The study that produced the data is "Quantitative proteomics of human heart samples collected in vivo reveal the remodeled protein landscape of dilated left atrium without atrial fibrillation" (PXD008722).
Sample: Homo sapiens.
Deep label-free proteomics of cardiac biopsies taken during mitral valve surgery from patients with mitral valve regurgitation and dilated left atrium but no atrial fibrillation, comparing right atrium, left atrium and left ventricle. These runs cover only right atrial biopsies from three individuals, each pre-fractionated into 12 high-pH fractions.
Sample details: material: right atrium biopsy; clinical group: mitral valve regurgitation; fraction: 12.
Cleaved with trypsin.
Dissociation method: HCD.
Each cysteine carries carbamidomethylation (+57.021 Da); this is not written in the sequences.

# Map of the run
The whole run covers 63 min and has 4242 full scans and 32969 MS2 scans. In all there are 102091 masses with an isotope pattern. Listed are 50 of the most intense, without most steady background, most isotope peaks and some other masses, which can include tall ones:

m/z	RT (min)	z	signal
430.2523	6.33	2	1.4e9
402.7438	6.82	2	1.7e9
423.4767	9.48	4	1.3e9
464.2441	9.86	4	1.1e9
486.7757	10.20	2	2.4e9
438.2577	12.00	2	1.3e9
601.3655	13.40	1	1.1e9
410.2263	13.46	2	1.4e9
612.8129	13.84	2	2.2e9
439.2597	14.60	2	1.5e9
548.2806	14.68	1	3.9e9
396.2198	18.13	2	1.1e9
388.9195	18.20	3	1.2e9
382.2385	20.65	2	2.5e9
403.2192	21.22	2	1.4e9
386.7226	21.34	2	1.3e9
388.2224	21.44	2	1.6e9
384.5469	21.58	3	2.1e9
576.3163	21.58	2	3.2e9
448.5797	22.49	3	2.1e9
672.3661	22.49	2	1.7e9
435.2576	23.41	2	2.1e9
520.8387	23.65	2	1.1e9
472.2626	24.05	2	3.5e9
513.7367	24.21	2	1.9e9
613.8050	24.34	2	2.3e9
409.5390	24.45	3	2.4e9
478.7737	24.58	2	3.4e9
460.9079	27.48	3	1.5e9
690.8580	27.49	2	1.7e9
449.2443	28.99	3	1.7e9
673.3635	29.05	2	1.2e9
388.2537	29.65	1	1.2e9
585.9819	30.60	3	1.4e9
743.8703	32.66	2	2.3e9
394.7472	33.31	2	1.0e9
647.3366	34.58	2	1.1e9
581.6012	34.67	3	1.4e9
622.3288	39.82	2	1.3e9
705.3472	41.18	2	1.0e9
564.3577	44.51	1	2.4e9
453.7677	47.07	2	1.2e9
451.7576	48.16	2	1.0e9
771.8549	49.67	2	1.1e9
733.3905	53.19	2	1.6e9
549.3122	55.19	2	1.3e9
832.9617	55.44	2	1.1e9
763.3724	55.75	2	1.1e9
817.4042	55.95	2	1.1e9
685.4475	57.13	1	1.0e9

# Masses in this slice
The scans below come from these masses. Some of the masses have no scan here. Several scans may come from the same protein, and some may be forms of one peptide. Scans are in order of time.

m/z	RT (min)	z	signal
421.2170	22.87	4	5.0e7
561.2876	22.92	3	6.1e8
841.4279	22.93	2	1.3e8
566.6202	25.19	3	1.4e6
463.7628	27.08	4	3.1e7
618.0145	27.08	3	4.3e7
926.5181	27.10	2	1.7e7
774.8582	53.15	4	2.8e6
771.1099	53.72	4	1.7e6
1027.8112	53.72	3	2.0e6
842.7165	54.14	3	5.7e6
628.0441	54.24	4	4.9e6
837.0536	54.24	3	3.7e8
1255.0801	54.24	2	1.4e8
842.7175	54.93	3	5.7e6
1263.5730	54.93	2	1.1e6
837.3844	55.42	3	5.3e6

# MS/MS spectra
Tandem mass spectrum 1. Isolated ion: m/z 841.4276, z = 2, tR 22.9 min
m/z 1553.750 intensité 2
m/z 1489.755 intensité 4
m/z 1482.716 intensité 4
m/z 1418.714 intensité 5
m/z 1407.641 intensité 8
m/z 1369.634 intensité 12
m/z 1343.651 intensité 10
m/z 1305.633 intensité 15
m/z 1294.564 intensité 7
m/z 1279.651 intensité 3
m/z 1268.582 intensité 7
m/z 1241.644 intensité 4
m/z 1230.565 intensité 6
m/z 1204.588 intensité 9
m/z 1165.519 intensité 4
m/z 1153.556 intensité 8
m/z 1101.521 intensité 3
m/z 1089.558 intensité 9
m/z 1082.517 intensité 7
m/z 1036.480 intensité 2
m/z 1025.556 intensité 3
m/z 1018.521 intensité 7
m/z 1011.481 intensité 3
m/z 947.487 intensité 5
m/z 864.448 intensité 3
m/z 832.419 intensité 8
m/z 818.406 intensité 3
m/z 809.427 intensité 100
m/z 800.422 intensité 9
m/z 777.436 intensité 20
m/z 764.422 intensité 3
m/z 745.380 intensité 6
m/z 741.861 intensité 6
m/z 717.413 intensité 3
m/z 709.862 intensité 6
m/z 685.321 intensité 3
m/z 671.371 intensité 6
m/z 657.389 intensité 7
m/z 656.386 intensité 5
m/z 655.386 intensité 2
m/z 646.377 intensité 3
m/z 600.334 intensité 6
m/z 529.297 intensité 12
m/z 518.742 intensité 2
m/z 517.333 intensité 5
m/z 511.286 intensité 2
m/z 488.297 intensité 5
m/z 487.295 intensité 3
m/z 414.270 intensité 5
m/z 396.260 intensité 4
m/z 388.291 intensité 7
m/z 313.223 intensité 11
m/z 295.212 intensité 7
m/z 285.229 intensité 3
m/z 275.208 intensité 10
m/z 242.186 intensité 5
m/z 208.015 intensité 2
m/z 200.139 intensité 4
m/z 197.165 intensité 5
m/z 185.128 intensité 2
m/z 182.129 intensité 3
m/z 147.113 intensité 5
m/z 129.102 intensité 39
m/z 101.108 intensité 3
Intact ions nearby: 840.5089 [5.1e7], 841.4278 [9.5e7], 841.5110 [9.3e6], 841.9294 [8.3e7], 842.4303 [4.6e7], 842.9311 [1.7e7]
Interpreted peaks: 147.113 is y1; 275.208 is y2; 388.291 is y3; 517.333 is y4; 646.377 is y5; 717.413 is y6; 864.448 is y7; 1011.481 is y8; 1082.517 is y9; 1153.556 is y10; 1268.582 is y11; 1369.634 is y12; 685.321 is y12^2; 1482.716 is y13; 741.861 is y13^2; 1553.750 is y14; 200.139 is b2; 313.223 is b3; 414.270 is b4; 529.297 is b5; 600.334 is b6; 671.371 is b7; 818.406 is b8; 1036.480 is b10; 518.742 is b10^2; 1165.519 is b11; 1294.564 is b12; 1407.641 is b13; 129.102 is y1-H2O; 947.487 is y8-CH4SO; 1018.521 is y9-CH4SO; 1089.558 is y10-CH4SO; 1204.588 is y11-CH4SO; 1305.633 is y12-CH4SO; 1418.714 is y13-CH4SO; 709.862 is y13-CH4SO^2; 1489.755 is y14-CH4SO; 182.129 is b2-H2O; 295.212 is b3-H2O; 396.260 is b4-H2O; 511.286 is b5-H2O; 1101.521 is b11-CH4SO; 1230.565 is b12-CH4SO; 1343.651 is b13-CH4SO; 101.108 is a1; 285.229 is a3; 809.427 is p-CH4SO^2; 832.419 is p-H2O^2
Peptide: KAITDAAM[Oxidation]M[Oxidation]AEELKK (confidence 0.99)
From: Myosin-6 (MYH6, P13533) (or a close relative)

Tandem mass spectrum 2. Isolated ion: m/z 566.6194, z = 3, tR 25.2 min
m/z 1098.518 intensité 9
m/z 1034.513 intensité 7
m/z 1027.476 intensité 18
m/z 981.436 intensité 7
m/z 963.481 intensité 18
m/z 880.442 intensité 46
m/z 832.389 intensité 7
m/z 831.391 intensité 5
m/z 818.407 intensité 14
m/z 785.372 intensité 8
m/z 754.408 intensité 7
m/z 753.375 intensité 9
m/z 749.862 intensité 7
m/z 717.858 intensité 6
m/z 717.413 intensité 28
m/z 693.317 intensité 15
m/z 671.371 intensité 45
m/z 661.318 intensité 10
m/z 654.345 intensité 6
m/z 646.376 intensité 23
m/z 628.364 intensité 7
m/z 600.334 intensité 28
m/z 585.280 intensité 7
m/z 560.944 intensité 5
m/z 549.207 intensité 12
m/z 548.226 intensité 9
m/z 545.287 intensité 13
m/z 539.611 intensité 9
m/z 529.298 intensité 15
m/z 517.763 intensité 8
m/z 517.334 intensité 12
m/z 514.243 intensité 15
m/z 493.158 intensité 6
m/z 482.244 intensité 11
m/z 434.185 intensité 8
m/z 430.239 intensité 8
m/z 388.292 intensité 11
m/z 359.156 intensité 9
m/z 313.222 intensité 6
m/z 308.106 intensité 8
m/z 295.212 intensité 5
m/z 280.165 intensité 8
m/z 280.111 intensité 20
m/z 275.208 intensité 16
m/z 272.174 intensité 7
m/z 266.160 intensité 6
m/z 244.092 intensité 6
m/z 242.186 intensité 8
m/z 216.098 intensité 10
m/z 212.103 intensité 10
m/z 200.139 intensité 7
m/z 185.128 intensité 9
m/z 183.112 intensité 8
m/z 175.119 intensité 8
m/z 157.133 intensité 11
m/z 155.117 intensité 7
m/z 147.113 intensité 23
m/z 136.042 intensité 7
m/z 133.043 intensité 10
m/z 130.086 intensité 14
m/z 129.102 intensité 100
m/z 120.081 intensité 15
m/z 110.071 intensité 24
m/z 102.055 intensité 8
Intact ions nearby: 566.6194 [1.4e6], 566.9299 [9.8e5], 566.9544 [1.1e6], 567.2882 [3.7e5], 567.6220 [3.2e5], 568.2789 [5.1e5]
Relative to scan 1, the neutral mass is about 16.00 Da heavier. The peaks in common include scan 1's b7, b8, y1, y2, y3, y4, y5 and y6. Moved by the same mass, divided by the ion's charge: scan 1's y7 to 880.442, y8 to 1027.476, y9 to 1098.518, y12^2 to 693.317, y13^2 to 749.862.
Interpreted peaks: 147.113 is y1; 275.208 is y2; 388.292 is y3; 517.334 is y4; 646.376 is y5; 717.413 is y6; 880.442 is y7; 1027.476 is y8; 514.243 is y8^2; 1098.518 is y9; 585.280 is y10^2; 693.317 is y12^2; 749.862 is y13^2; 785.372 is y14^2; 200.139 is b2; 313.222 is b3; 529.298 is b5; 600.334 is b6; 671.371 is b7; 818.407 is b8; 981.436 is b9; 129.102 is y1-H2O; 130.086 is y1-NH3; 628.364 is y5-H2O; 963.481 is y8-CH4SO; 482.244 is y8-CH4SO^2; 1034.513 is y9-CH4SO; 661.318 is y12-CH4SO^2; 717.858 is y13-CH4SO^2; 753.375 is y14-CH4SO^2; 183.112 is b2-NH3; 295.212 is b3-H2O; 654.345 is b7-NH3; 754.408 is b8-CH4SO; 545.287 is p-CH4SO^3; 560.944 is p-NH3^3; 157.133 is internal-AI-CO; 185.128 is internal-AI; 242.186 is internal-LK; 359.156 is internal-TDAA; 493.158 is internal-M[Dioxidation]AEE; 102.055 is imm(E)
Peptide: KAITDAAM[Oxidation]M[Dioxidation]AEELKK (confidence 0.90)
From: Myosin-6 (MYH6, P13533) (or a close relative)

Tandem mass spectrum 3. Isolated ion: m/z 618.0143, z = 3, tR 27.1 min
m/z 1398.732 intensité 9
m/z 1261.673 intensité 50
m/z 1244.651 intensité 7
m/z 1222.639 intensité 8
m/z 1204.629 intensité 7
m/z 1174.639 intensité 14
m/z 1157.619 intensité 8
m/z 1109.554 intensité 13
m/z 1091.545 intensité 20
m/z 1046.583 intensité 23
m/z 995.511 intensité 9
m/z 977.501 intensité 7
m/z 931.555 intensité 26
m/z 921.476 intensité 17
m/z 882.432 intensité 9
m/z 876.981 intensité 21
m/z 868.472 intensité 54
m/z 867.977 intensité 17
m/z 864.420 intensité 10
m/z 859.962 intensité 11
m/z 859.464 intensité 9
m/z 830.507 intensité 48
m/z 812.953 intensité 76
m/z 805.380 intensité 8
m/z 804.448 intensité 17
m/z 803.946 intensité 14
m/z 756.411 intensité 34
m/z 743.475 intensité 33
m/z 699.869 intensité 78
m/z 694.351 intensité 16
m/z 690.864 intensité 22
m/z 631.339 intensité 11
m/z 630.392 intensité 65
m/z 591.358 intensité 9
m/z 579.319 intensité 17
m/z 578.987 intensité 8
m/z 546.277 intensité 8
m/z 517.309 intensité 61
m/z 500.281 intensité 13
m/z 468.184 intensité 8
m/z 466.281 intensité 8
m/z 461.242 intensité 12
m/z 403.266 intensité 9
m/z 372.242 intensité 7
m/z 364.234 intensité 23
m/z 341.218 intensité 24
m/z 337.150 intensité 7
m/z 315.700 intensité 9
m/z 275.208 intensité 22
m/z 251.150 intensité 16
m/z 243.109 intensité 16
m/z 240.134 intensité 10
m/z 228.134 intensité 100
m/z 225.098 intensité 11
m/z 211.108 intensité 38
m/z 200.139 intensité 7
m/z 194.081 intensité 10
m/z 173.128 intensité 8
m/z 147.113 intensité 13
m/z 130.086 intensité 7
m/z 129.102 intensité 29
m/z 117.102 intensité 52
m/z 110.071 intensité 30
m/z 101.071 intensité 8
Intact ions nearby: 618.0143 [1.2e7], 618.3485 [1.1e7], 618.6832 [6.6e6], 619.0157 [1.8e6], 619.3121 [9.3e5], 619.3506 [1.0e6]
Interpreted peaks: 147.113 is y1; 275.208 is y2; 403.266 is y3; 517.309 is y4; 630.392 is y5; 315.700 is y5^2; 743.475 is y6; 372.242 is y6^2; 830.507 is y7; 931.555 is y8; 466.281 is y8^2; 1046.583 is y9; 1174.639 is y10; 1261.673 is y11; 631.339 is y11^2; 1398.732 is y12; 699.869 is y12^2; 756.411 is y13^2; 812.953 is y14^2; 876.981 is y15^2; 228.134 is b2; 341.218 is b3; 591.358 is b5; 921.476 is b8; 461.242 is b8^2; 1109.554 is b10; 1222.639 is b11; 129.102 is y1-H2O; 130.086 is y1-NH3; 500.281 is y4-NH3; 1157.619 is y10-NH3; 1244.651 is y11-NH3; 690.864 is y12-H2O^2; 803.946 is y14-H2O^2; 867.977 is y15-H2O^2; 868.472 is y15-NH3^2; 211.108 is b2-NH3; 1091.545 is b10-H2O; 546.277 is b10-H2O^2; 1204.629 is b11-H2O; 200.139 is a2; 225.098 is internal-HS; 243.109 is internal-NQ; 251.150 is internal-LH; 364.234 is internal-LLH; 468.184 is internal-HSQN[Deamidated]; 101.071 is imm(Q); 110.071 is imm(H); 804.448 is y14-H2O^2+i
Peptide: VQLLHSQN[Deamidated]TSLINQKK (confidence 0.99)
From: Myosin-6 (MYH6, P13533) (or a close relative)

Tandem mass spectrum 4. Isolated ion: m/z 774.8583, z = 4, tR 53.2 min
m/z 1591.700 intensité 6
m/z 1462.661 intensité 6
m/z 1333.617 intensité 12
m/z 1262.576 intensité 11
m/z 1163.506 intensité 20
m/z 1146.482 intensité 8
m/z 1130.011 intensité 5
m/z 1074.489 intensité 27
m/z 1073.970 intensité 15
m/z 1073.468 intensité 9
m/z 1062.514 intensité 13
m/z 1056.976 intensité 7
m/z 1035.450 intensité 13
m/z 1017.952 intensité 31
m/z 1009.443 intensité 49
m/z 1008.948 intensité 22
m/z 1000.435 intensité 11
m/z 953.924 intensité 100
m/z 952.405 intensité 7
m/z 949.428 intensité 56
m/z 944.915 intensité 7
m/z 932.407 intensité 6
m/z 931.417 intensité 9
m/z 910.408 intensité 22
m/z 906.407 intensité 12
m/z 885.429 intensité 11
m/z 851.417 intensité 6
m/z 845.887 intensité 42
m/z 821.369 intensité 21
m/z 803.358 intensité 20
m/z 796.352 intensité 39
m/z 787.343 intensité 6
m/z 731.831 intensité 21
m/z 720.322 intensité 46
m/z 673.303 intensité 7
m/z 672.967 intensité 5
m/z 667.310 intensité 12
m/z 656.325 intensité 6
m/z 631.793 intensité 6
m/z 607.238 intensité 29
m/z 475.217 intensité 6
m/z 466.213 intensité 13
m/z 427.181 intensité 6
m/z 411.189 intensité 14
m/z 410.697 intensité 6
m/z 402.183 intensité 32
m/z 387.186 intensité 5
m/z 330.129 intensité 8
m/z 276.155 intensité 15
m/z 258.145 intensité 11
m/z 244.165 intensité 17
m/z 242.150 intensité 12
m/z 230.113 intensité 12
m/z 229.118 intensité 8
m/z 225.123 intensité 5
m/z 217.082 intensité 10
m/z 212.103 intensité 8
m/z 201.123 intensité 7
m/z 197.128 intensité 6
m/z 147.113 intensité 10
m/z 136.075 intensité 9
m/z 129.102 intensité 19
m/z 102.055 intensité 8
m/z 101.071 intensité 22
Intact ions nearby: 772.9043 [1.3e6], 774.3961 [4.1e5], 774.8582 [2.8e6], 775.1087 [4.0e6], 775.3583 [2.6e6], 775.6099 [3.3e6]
Interpreted peaks: 147.113 is y1; 276.155 is y2; 906.407 is y7; 1035.450 is y8; 1163.506 is y9; 1262.576 is y10; 631.793 is y10^2; 1333.617 is y11; 667.310 is y11^2; 1462.661 is y12; 731.831 is y12^2; 1591.700 is y13; 796.352 is y13^2; 845.887 is y14^2; 910.408 is y15^2; 953.924 is y16^2; 1017.952 is y17^2; 1074.489 is y18^2; 607.238 is b5; 720.322 is b6; 821.369 is b7; 411.189 is b7^2; 949.428 is b8; 475.217 is b8^2; 1062.514 is b9; 129.102 is y1-H2O; 258.145 is y2-H2O; 387.186 is y3-H2O; 1146.482 is y9-NH3; 787.343 is y13-H2O^2; 944.915 is y16-H2O^2; 1008.948 is y17-H2O^2; 1009.443 is y17-NH3^2; 1130.011 is y19-NH3^2; 656.325 is b6-CH4SO; 803.358 is b7-H2O; 402.183 is b7-H2O^2; 885.429 is b8-CH4SO; 931.417 is b8-H2O; 932.407 is b8-NH3; 466.213 is b8-H2O^2; 201.123 is internal-DL-CO; 212.103 is internal-TQ-H2O; 217.082 is internal-ES; 229.118 is internal-DL; 230.113 is internal-TQ; 242.150 is internal-QL; 330.129 is internal-EEA; 101.071 is imm(Q); 102.055 is imm(E)
Peptide: KM[Oxidation]ESDLTQLQSEVEEAVQECRNAEEK (confidence 0.99)
From: Myosin-6 (MYH6, P13533)

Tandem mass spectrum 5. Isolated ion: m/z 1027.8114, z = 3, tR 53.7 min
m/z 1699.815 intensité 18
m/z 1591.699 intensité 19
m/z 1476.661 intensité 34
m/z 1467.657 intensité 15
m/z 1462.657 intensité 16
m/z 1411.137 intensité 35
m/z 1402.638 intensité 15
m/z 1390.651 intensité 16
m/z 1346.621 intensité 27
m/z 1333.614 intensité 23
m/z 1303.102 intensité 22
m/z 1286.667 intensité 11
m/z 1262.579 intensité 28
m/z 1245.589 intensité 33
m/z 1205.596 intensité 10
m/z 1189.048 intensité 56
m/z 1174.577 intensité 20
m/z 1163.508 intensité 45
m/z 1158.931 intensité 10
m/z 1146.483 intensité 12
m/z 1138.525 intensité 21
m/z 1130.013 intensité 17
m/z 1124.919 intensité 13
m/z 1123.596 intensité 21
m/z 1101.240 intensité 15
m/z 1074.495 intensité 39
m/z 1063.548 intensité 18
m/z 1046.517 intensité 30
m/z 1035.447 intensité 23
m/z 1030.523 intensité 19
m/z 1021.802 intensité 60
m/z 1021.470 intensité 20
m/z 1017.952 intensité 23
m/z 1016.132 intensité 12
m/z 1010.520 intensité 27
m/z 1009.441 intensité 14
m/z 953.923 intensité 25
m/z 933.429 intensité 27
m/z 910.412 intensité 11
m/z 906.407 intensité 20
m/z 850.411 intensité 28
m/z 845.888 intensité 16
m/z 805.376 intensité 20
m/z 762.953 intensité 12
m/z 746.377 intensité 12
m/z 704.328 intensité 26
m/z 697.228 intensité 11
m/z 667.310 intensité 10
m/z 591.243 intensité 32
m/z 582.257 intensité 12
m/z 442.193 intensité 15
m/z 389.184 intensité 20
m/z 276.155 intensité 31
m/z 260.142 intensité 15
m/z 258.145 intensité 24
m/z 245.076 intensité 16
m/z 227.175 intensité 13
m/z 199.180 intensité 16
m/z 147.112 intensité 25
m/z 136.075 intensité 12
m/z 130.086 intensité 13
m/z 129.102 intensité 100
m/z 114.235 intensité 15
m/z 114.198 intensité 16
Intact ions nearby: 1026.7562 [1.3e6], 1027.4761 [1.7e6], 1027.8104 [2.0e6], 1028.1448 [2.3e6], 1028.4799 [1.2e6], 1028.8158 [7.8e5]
Interpreted peaks: 147.112 is y1; 276.155 is y2; 746.377 is y6; 906.407 is y7; 1035.447 is y8; 1163.508 is y9; 582.257 is y9^2; 1262.579 is y10; 1333.614 is y11; 667.310 is y11^2; 1462.657 is y12; 1591.699 is y13; 845.888 is y14^2; 910.412 is y15^2; 953.923 is y16^2; 1017.952 is y17^2; 1074.495 is y18^2; 1138.525 is y19^2; 1189.048 is y20^2; 1245.589 is y21^2; 1346.621 is y23^2; 1411.137 is y24^2; 1476.661 is y25^2; 260.142 is b2; 389.184 is b3; 591.243 is b5; 704.328 is b6; 805.376 is b7; 933.429 is b8; 1046.517 is b9; 1174.577 is b10; 1390.651 is b12; 1303.102 is b22^2; 1467.657 is b25^2; 129.102 is y1-H2O; 130.086 is y1-NH3; 258.145 is y2-H2O; 1146.483 is y9-NH3; 1009.441 is y17-NH3^2; 1130.013 is y19-NH3^2; 1402.638 is y24-NH3^2; 1021.470 is p-H2O^3; 1021.802 is p-NH3^3
Peptide: KMESDLTQLQSEVEEAVQECRNAEEK picked at isotope +1 (confidence 0.99)
From: Myosin-6 (MYH6, P13533)

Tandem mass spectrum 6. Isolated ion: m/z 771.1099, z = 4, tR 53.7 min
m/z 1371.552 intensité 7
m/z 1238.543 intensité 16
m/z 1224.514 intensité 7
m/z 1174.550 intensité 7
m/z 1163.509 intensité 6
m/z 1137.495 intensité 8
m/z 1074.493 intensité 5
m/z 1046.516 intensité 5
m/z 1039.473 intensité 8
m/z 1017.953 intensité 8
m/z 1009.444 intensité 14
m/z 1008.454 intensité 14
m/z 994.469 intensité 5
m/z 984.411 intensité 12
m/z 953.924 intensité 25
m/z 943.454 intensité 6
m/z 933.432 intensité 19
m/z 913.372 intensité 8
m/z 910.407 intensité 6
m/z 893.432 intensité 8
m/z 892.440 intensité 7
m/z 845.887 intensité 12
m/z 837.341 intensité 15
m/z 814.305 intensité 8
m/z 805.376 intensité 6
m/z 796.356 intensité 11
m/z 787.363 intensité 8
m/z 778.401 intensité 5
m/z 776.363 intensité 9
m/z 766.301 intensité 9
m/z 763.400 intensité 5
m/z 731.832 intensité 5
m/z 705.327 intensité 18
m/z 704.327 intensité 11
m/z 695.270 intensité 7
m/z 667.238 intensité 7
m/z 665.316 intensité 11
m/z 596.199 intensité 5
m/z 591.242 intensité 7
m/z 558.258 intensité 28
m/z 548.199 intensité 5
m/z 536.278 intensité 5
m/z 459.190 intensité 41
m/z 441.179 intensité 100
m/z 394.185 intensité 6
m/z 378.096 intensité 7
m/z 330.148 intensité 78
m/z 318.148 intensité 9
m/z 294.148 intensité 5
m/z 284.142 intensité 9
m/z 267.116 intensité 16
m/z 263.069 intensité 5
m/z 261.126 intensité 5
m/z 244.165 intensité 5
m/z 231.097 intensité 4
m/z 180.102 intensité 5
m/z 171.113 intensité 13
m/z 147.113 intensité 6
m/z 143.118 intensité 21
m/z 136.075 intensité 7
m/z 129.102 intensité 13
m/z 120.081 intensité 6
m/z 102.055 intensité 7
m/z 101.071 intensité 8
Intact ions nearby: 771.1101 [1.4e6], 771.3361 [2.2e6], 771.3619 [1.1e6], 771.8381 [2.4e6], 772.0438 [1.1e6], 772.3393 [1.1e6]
Interpreted peaks: 147.113 is y1; 1163.509 is y9; 731.832 is y12^2; 796.356 is y13^2; 845.887 is y14^2; 910.407 is y15^2; 953.924 is y16^2; 1017.953 is y17^2; 1074.493 is y18^2; 591.242 is b5; 704.327 is b6; 805.376 is b7; 933.432 is b8; 1046.516 is b9; 129.102 is y1-H2O; 1009.444 is y17-NH3^2; 459.190 is b4-NH3; 787.363 is b7-H2O; 394.185 is b7-H2O^2; 101.071 is imm(Q); 102.055 is imm(E); 705.327 is b6+i
Peptide: KMESDLTQLQSEVEEAVQECRNAEEK picked at isotope +1 (confidence 0.90)
From: Myosin-6 (MYH6, P13533)

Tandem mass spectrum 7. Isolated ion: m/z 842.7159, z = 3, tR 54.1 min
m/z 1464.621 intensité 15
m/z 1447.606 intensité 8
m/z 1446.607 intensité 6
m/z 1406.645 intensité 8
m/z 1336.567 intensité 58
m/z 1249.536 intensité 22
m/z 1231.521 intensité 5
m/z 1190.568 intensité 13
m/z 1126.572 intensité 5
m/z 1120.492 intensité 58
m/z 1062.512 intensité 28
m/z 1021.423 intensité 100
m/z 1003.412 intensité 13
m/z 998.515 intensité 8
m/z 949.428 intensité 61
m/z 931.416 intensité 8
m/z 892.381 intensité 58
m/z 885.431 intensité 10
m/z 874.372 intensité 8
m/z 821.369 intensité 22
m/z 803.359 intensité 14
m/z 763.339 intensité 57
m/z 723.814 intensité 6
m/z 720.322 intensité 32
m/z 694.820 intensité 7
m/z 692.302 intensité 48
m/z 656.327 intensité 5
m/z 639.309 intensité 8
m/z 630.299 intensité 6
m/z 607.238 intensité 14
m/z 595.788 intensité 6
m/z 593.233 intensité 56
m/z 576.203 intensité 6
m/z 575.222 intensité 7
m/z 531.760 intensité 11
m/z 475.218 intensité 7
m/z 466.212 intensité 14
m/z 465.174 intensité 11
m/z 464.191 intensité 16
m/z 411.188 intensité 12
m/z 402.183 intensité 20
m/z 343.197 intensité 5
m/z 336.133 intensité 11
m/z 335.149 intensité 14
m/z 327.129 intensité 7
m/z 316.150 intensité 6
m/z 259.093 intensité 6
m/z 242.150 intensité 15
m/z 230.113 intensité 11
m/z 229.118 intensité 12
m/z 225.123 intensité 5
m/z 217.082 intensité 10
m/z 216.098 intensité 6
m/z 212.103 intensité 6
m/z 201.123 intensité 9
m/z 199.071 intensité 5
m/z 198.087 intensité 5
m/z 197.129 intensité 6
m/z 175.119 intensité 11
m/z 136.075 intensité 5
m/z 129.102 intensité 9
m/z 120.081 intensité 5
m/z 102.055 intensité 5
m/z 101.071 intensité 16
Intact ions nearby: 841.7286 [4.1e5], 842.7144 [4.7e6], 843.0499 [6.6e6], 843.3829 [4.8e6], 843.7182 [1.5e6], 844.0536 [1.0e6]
Compared with scan 4, this peptide measures about 570.28 Da lighter. Shared peaks include scan 4's b5, b6, b7, b7^2, b8, b8^2 and b9. Shifted by that mass: that scan's y9 to 593.233 (y4 here), y10 to 692.302 (y5 here), y11 to 763.339 (y6 here), y12 to 892.381 (y7 here), y13 to 1021.423 (y8 here).
Interpreted peaks: 175.119 is y1; 335.149 is y2; 464.191 is y3; 593.233 is y4; 692.302 is y5; 763.339 is y6; 892.381 is y7; 1021.423 is y8; 1120.492 is y9; 1249.536 is y10; 1336.567 is y11; 1464.621 is y12; 607.238 is b5; 720.322 is b6; 821.369 is b7; 411.188 is b7^2; 949.428 is b8; 475.218 is b8^2; 1062.512 is b9; 531.760 is b9^2; 1190.568 is b10; 595.788 is b10^2; 639.309 is b11^2; 1406.645 is b12; 575.222 is y4-H2O; 576.203 is y4-NH3; 874.372 is y7-H2O; 1003.412 is y8-H2O; 1231.521 is y10-H2O; 1446.607 is y12-H2O; 1447.606 is y12-NH3; 723.814 is y12-H2O^2; 656.327 is b6-CH4SO; 803.359 is b7-H2O; 402.183 is b7-H2O^2; 885.431 is b8-CH4SO; 931.416 is b8-H2O; 466.212 is b8-H2O^2; 998.515 is b9-CH4SO; 1126.572 is b10-CH4SO; 630.299 is b11-H2O^2; 694.820 is b12-H2O^2; 198.087 is internal-QS-H2O; 199.071 is internal-ES-H2O; 201.123 is internal-DL-CO; 212.103 is internal-TQ-H2O; 216.098 is internal-QS; 217.082 is internal-ES; 229.118 is internal-DL; 230.113 is internal-TQ; 242.150 is internal-QL; 259.093 is internal-EE; 316.150 is internal-SDL; 343.197 is internal-LTQ; 101.071 is imm(Q); 102.055 is imm(E)
Peptide: KM[Oxidation]ESDLTQLQSEVEEAVQ[Deamidated]ECR (confidence 0.98)
From: Myosin-6 (MYH6, P13533)

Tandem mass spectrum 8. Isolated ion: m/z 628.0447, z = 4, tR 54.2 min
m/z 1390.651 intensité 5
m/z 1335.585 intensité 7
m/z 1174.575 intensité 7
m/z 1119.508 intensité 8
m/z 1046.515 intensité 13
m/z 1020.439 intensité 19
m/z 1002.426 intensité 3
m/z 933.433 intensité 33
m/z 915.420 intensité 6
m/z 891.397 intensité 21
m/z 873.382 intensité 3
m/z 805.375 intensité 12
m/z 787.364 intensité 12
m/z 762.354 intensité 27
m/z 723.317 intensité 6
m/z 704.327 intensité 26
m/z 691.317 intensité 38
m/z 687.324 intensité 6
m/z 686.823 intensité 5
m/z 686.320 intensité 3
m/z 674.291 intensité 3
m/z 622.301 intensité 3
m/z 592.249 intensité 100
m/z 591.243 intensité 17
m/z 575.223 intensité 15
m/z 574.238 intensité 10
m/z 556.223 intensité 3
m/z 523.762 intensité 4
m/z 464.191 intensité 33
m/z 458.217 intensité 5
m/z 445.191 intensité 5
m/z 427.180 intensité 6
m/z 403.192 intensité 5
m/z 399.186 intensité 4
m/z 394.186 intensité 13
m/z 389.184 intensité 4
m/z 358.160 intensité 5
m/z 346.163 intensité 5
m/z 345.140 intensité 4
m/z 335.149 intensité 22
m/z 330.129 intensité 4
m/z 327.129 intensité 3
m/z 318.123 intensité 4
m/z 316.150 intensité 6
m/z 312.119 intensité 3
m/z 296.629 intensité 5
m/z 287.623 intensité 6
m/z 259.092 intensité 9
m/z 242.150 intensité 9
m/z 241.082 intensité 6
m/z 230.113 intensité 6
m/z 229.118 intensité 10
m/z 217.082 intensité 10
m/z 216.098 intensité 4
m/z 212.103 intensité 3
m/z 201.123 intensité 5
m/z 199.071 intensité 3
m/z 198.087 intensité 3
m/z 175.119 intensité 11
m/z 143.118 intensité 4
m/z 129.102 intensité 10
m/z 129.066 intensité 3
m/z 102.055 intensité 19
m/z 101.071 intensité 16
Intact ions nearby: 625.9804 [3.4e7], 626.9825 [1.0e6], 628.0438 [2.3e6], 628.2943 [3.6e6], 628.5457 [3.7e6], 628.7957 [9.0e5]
Compared with scan 7, this peptide measures about 16.98 Da lighter. Shared peaks include that scan's y1, y2 and y3.
Interpreted peaks: 175.119 is y1; 335.149 is y2; 464.191 is y3; 592.249 is y4; 296.629 is y4^2; 691.317 is y5; 346.163 is y5^2; 762.354 is y6; 891.397 is y7; 1020.439 is y8; 1119.508 is y9; 1335.585 is y11; 389.184 is b3; 591.243 is b5; 704.327 is b6; 805.375 is b7; 403.192 is b7^2; 933.433 is b8; 1046.515 is b9; 523.762 is b9^2; 1174.575 is b10; 1390.651 is b12; 318.123 is y2-NH3; 574.238 is y4-H2O; 575.223 is y4-NH3; 287.623 is y4-H2O^2; 674.291 is y5-NH3; 873.382 is y7-H2O; 1002.426 is y8-H2O; 723.317 is y12-H2O^2; 686.320 is b6-H2O; 787.364 is b7-H2O; 394.186 is b7-H2O^2; 915.420 is b8-H2O; 458.217 is b8-H2O^2; 622.301 is b11-H2O^2; 686.823 is b12-H2O^2; 198.087 is internal-QS-H2O; 199.071 is internal-ES-H2O; 201.123 is internal-DL-CO; 212.103 is internal-TQ-H2O; 216.098 is internal-QS; 217.082 is internal-ES; 229.118 is internal-DL; 230.113 is internal-TQ; 241.082 is internal-EE-H2O; 242.150 is internal-QL; 259.092 is internal-EE; 312.119 is internal-EEA-H2O; 316.150 is internal-SDL; 327.129 is internal-QSE-H2O; 330.129 is internal-EEA; 345.140 is internal-QSE; 358.160 is internal-EVE; 445.191 is internal-ESDL; 101.071 is imm(Q); 102.055 is imm(E); 687.324 is b12-H2O^2+i
Peptide: KMESDLTQLQSEVEEAVQECR (confidence 0.99)
From: Myosin-6 (MYH6, P13533)

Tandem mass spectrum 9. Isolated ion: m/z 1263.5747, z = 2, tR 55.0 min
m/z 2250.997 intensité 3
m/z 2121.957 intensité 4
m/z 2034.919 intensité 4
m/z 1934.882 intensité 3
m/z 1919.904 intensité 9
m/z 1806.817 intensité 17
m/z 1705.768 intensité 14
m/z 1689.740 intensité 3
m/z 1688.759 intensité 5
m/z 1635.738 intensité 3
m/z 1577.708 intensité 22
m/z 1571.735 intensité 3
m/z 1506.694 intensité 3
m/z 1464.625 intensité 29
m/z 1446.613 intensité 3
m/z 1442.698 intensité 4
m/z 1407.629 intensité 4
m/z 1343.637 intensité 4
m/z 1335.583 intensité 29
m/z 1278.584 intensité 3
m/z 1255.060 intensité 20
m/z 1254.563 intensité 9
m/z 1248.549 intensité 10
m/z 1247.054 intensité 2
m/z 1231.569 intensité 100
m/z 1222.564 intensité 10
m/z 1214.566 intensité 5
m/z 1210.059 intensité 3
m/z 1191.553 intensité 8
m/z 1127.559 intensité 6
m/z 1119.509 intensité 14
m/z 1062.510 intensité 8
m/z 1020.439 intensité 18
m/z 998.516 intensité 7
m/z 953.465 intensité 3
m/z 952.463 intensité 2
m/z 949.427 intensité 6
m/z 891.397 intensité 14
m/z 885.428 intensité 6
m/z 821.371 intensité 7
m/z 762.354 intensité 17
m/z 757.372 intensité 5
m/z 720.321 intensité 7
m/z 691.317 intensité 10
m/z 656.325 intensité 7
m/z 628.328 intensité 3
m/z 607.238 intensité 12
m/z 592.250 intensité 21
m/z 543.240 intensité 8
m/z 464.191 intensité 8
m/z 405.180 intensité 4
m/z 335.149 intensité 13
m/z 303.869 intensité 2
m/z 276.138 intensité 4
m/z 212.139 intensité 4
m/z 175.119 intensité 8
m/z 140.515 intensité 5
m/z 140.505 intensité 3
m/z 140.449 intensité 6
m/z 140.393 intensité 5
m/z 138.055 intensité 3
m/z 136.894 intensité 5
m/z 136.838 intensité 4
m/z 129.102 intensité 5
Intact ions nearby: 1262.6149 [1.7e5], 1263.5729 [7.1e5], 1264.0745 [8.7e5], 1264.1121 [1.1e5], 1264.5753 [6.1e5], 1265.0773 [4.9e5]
The same neutral mass as scan 7, in a different charge state. A modification may sit on another residue here, which would move the fragments between the two sites. The peaks in common include scan 7's b6, b7, b8, b9, y1, y2, y3 and y12.
Interpreted peaks: 175.119 is y1; 335.149 is y2; 464.191 is y3; 592.250 is y4; 691.317 is y5; 762.354 is y6; 891.397 is y7; 1020.439 is y8; 1119.509 is y9; 1248.549 is y10; 1335.583 is y11; 1464.625 is y12; 1577.708 is y13; 1705.768 is y14; 1806.817 is y15; 1919.904 is y16; 2034.919 is y17; 2121.957 is y18; 2250.997 is y19; 276.138 is b2; 405.180 is b3; 607.238 is b5; 720.321 is b6; 821.371 is b7; 949.427 is b8; 1062.510 is b9; 1191.553 is b10; 1278.584 is b11; 1407.629 is b12; 1506.694 is b13; 1635.738 is b14; 1934.882 is b17; 1446.613 is y12-H2O; 212.139 is b2-CH4SO; 543.240 is b5-CH4SO; 656.325 is b6-CH4SO; 757.372 is b7-CH4SO; 885.428 is b8-CH4SO; 998.516 is b9-CH4SO; 1127.559 is b10-CH4SO; 1343.637 is b12-CH4SO; 1442.698 is b13-CH4SO; 1571.735 is b14-CH4SO; 1231.569 is p-CH4SO^2; 1254.563 is p-H2O^2; 1255.060 is p-NH3^2
Peptide: KM[Oxidation]ESDLTQLQ[Deamidated]SEVEEAVQECR (confidence 0.99)
From: Myosin-6 (MYH6, P13533)

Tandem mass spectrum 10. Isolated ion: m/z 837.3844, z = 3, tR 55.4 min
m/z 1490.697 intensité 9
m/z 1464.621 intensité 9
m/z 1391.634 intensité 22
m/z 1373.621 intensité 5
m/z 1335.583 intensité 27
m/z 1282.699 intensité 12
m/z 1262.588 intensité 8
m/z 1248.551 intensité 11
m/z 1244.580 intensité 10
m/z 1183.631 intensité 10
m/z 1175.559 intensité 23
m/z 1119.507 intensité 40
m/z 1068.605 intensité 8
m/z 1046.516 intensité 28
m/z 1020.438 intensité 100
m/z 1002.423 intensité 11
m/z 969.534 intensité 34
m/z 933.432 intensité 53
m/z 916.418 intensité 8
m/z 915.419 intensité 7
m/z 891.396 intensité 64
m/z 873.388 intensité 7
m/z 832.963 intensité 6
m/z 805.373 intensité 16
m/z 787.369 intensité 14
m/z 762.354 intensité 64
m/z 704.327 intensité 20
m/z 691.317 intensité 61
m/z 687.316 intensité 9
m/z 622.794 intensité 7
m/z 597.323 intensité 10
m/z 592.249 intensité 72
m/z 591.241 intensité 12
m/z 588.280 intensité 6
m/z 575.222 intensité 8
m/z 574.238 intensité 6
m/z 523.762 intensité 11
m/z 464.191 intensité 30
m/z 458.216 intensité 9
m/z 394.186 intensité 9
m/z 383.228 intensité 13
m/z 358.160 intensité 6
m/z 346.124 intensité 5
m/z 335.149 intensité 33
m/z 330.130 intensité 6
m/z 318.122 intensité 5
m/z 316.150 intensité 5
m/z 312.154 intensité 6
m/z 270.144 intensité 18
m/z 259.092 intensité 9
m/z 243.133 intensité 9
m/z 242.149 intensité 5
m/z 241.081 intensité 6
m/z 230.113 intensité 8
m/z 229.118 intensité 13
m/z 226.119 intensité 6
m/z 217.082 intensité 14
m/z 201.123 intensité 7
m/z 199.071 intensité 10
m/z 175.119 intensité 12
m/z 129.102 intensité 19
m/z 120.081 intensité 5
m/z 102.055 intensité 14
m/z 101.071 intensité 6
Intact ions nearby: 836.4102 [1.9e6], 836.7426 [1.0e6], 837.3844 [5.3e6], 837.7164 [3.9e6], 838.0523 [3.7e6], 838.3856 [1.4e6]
Compared with scan 8, this peptide measures about 0.98 Da heavier. Shared peaks include scan 8's y3, y4, y5, y6, y7, y8, y9 and y11. Shifted by that mass: that scan's b10 to 1175.559, b12 to 1391.634.
Interpreted peaks: 175.119 is y1; 335.149 is y2; 464.191 is y3; 592.249 is y4; 691.317 is y5; 762.354 is y6; 891.396 is y7; 1020.438 is y8; 1119.507 is y9; 1248.551 is y10; 1335.583 is y11; 1464.621 is y12; 591.241 is b5; 704.327 is b6; 805.373 is b7; 933.432 is b8; 1046.516 is b9; 523.762 is b9^2; 1175.559 is b10; 588.280 is b10^2; 1262.588 is b11; 1391.634 is b12; 1490.697 is b13; 318.122 is y2-NH3; 574.238 is y4-H2O; 575.222 is y4-NH3; 873.388 is y7-H2O; 1002.423 is y8-H2O; 787.369 is b7-H2O; 394.186 is b7-H2O^2; 915.419 is b8-H2O; 1244.580 is b11-H2O; 622.794 is b11-H2O^2; 1373.621 is b12-H2O; 687.316 is b12-H2O^2; 199.071 is internal-ES-H2O; 201.123 is internal-DL-CO; 217.082 is internal-ES; 229.118 is internal-DL; 230.113 is internal-TQ; 241.081 is internal-EE-H2O; 242.149 is internal-QL; 243.133 is internal-LQ[Deamidated]; 259.092 is internal-EE; 316.150 is internal-SDL; 330.130 is internal-EEA; 346.124 is internal-Q[Deamidated]SE; 358.160 is internal-EVE; 101.071 is imm(Q); 102.055 is imm(E); 916.418 is b8-H2O+i
Peptide: KMESDLTQLQ[Deamidated]SEVEEAVQECR (confidence 0.99)
From: Myosin-6 (MYH6, P13533)

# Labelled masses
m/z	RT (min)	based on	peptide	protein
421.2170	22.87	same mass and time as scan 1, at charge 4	KAITDAAM[Oxidation]M[Oxidation]AEELKK	MYH6 (or a close relative)
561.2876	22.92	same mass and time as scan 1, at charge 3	KAITDAAM[Oxidation]M[Oxidation]AEELKK	MYH6 (or a close relative)
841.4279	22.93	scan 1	KAITDAAM[Oxidation]M[Oxidation]AEELKK	MYH6 (or a close relative)
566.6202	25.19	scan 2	KAITDAAM[Oxidation]M[Dioxidation]AEELKK	MYH6 (or a close relative)
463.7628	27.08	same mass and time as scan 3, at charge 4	VQLLHSQN[Deamidated]TSLINQKK	MYH6 (or a close relative)
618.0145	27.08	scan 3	VQLLHSQN[Deamidated]TSLINQKK	MYH6 (or a close relative)
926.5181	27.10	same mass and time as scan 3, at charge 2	VQLLHSQN[Deamidated]TSLINQKK	MYH6 (or a close relative)
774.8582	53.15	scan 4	KM[Oxidation]ESDLTQLQSEVEEAVQECRNAEEK	MYH6
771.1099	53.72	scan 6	KMESDLTQLQSEVEEAVQECRNAEEK picked at isotope +1	MYH6
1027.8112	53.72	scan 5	KMESDLTQLQSEVEEAVQECRNAEEK picked at isotope +1	MYH6
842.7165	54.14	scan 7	KM[Oxidation]ESDLTQLQSEVEEAVQ[Deamidated]ECR	MYH6
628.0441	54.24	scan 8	KMESDLTQLQSEVEEAVQECR	MYH6
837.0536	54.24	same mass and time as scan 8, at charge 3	KMESDLTQLQSEVEEAVQECR	MYH6
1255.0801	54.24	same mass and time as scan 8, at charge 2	KMESDLTQLQSEVEEAVQECR	MYH6
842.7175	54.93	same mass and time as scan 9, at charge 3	KM[Oxidation]ESDLTQLQ[Deamidated]SEVEEAVQECR	MYH6
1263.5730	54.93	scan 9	KM[Oxidation]ESDLTQLQ[Deamidated]SEVEEAVQECR	MYH6
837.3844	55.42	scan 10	KMESDLTQLQ[Deamidated]SEVEEAVQECR	MYH6

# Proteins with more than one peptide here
- Scans 1, 2, 3, 4, 5, 6, 7, 8, 9 and 10: 4 peptides of Myosin-6 (MYH6, P13533). These scans cover residues 1715-1756 and 1759-1773 of its 1939 residues. 2 of the peptides could also come from a close relative.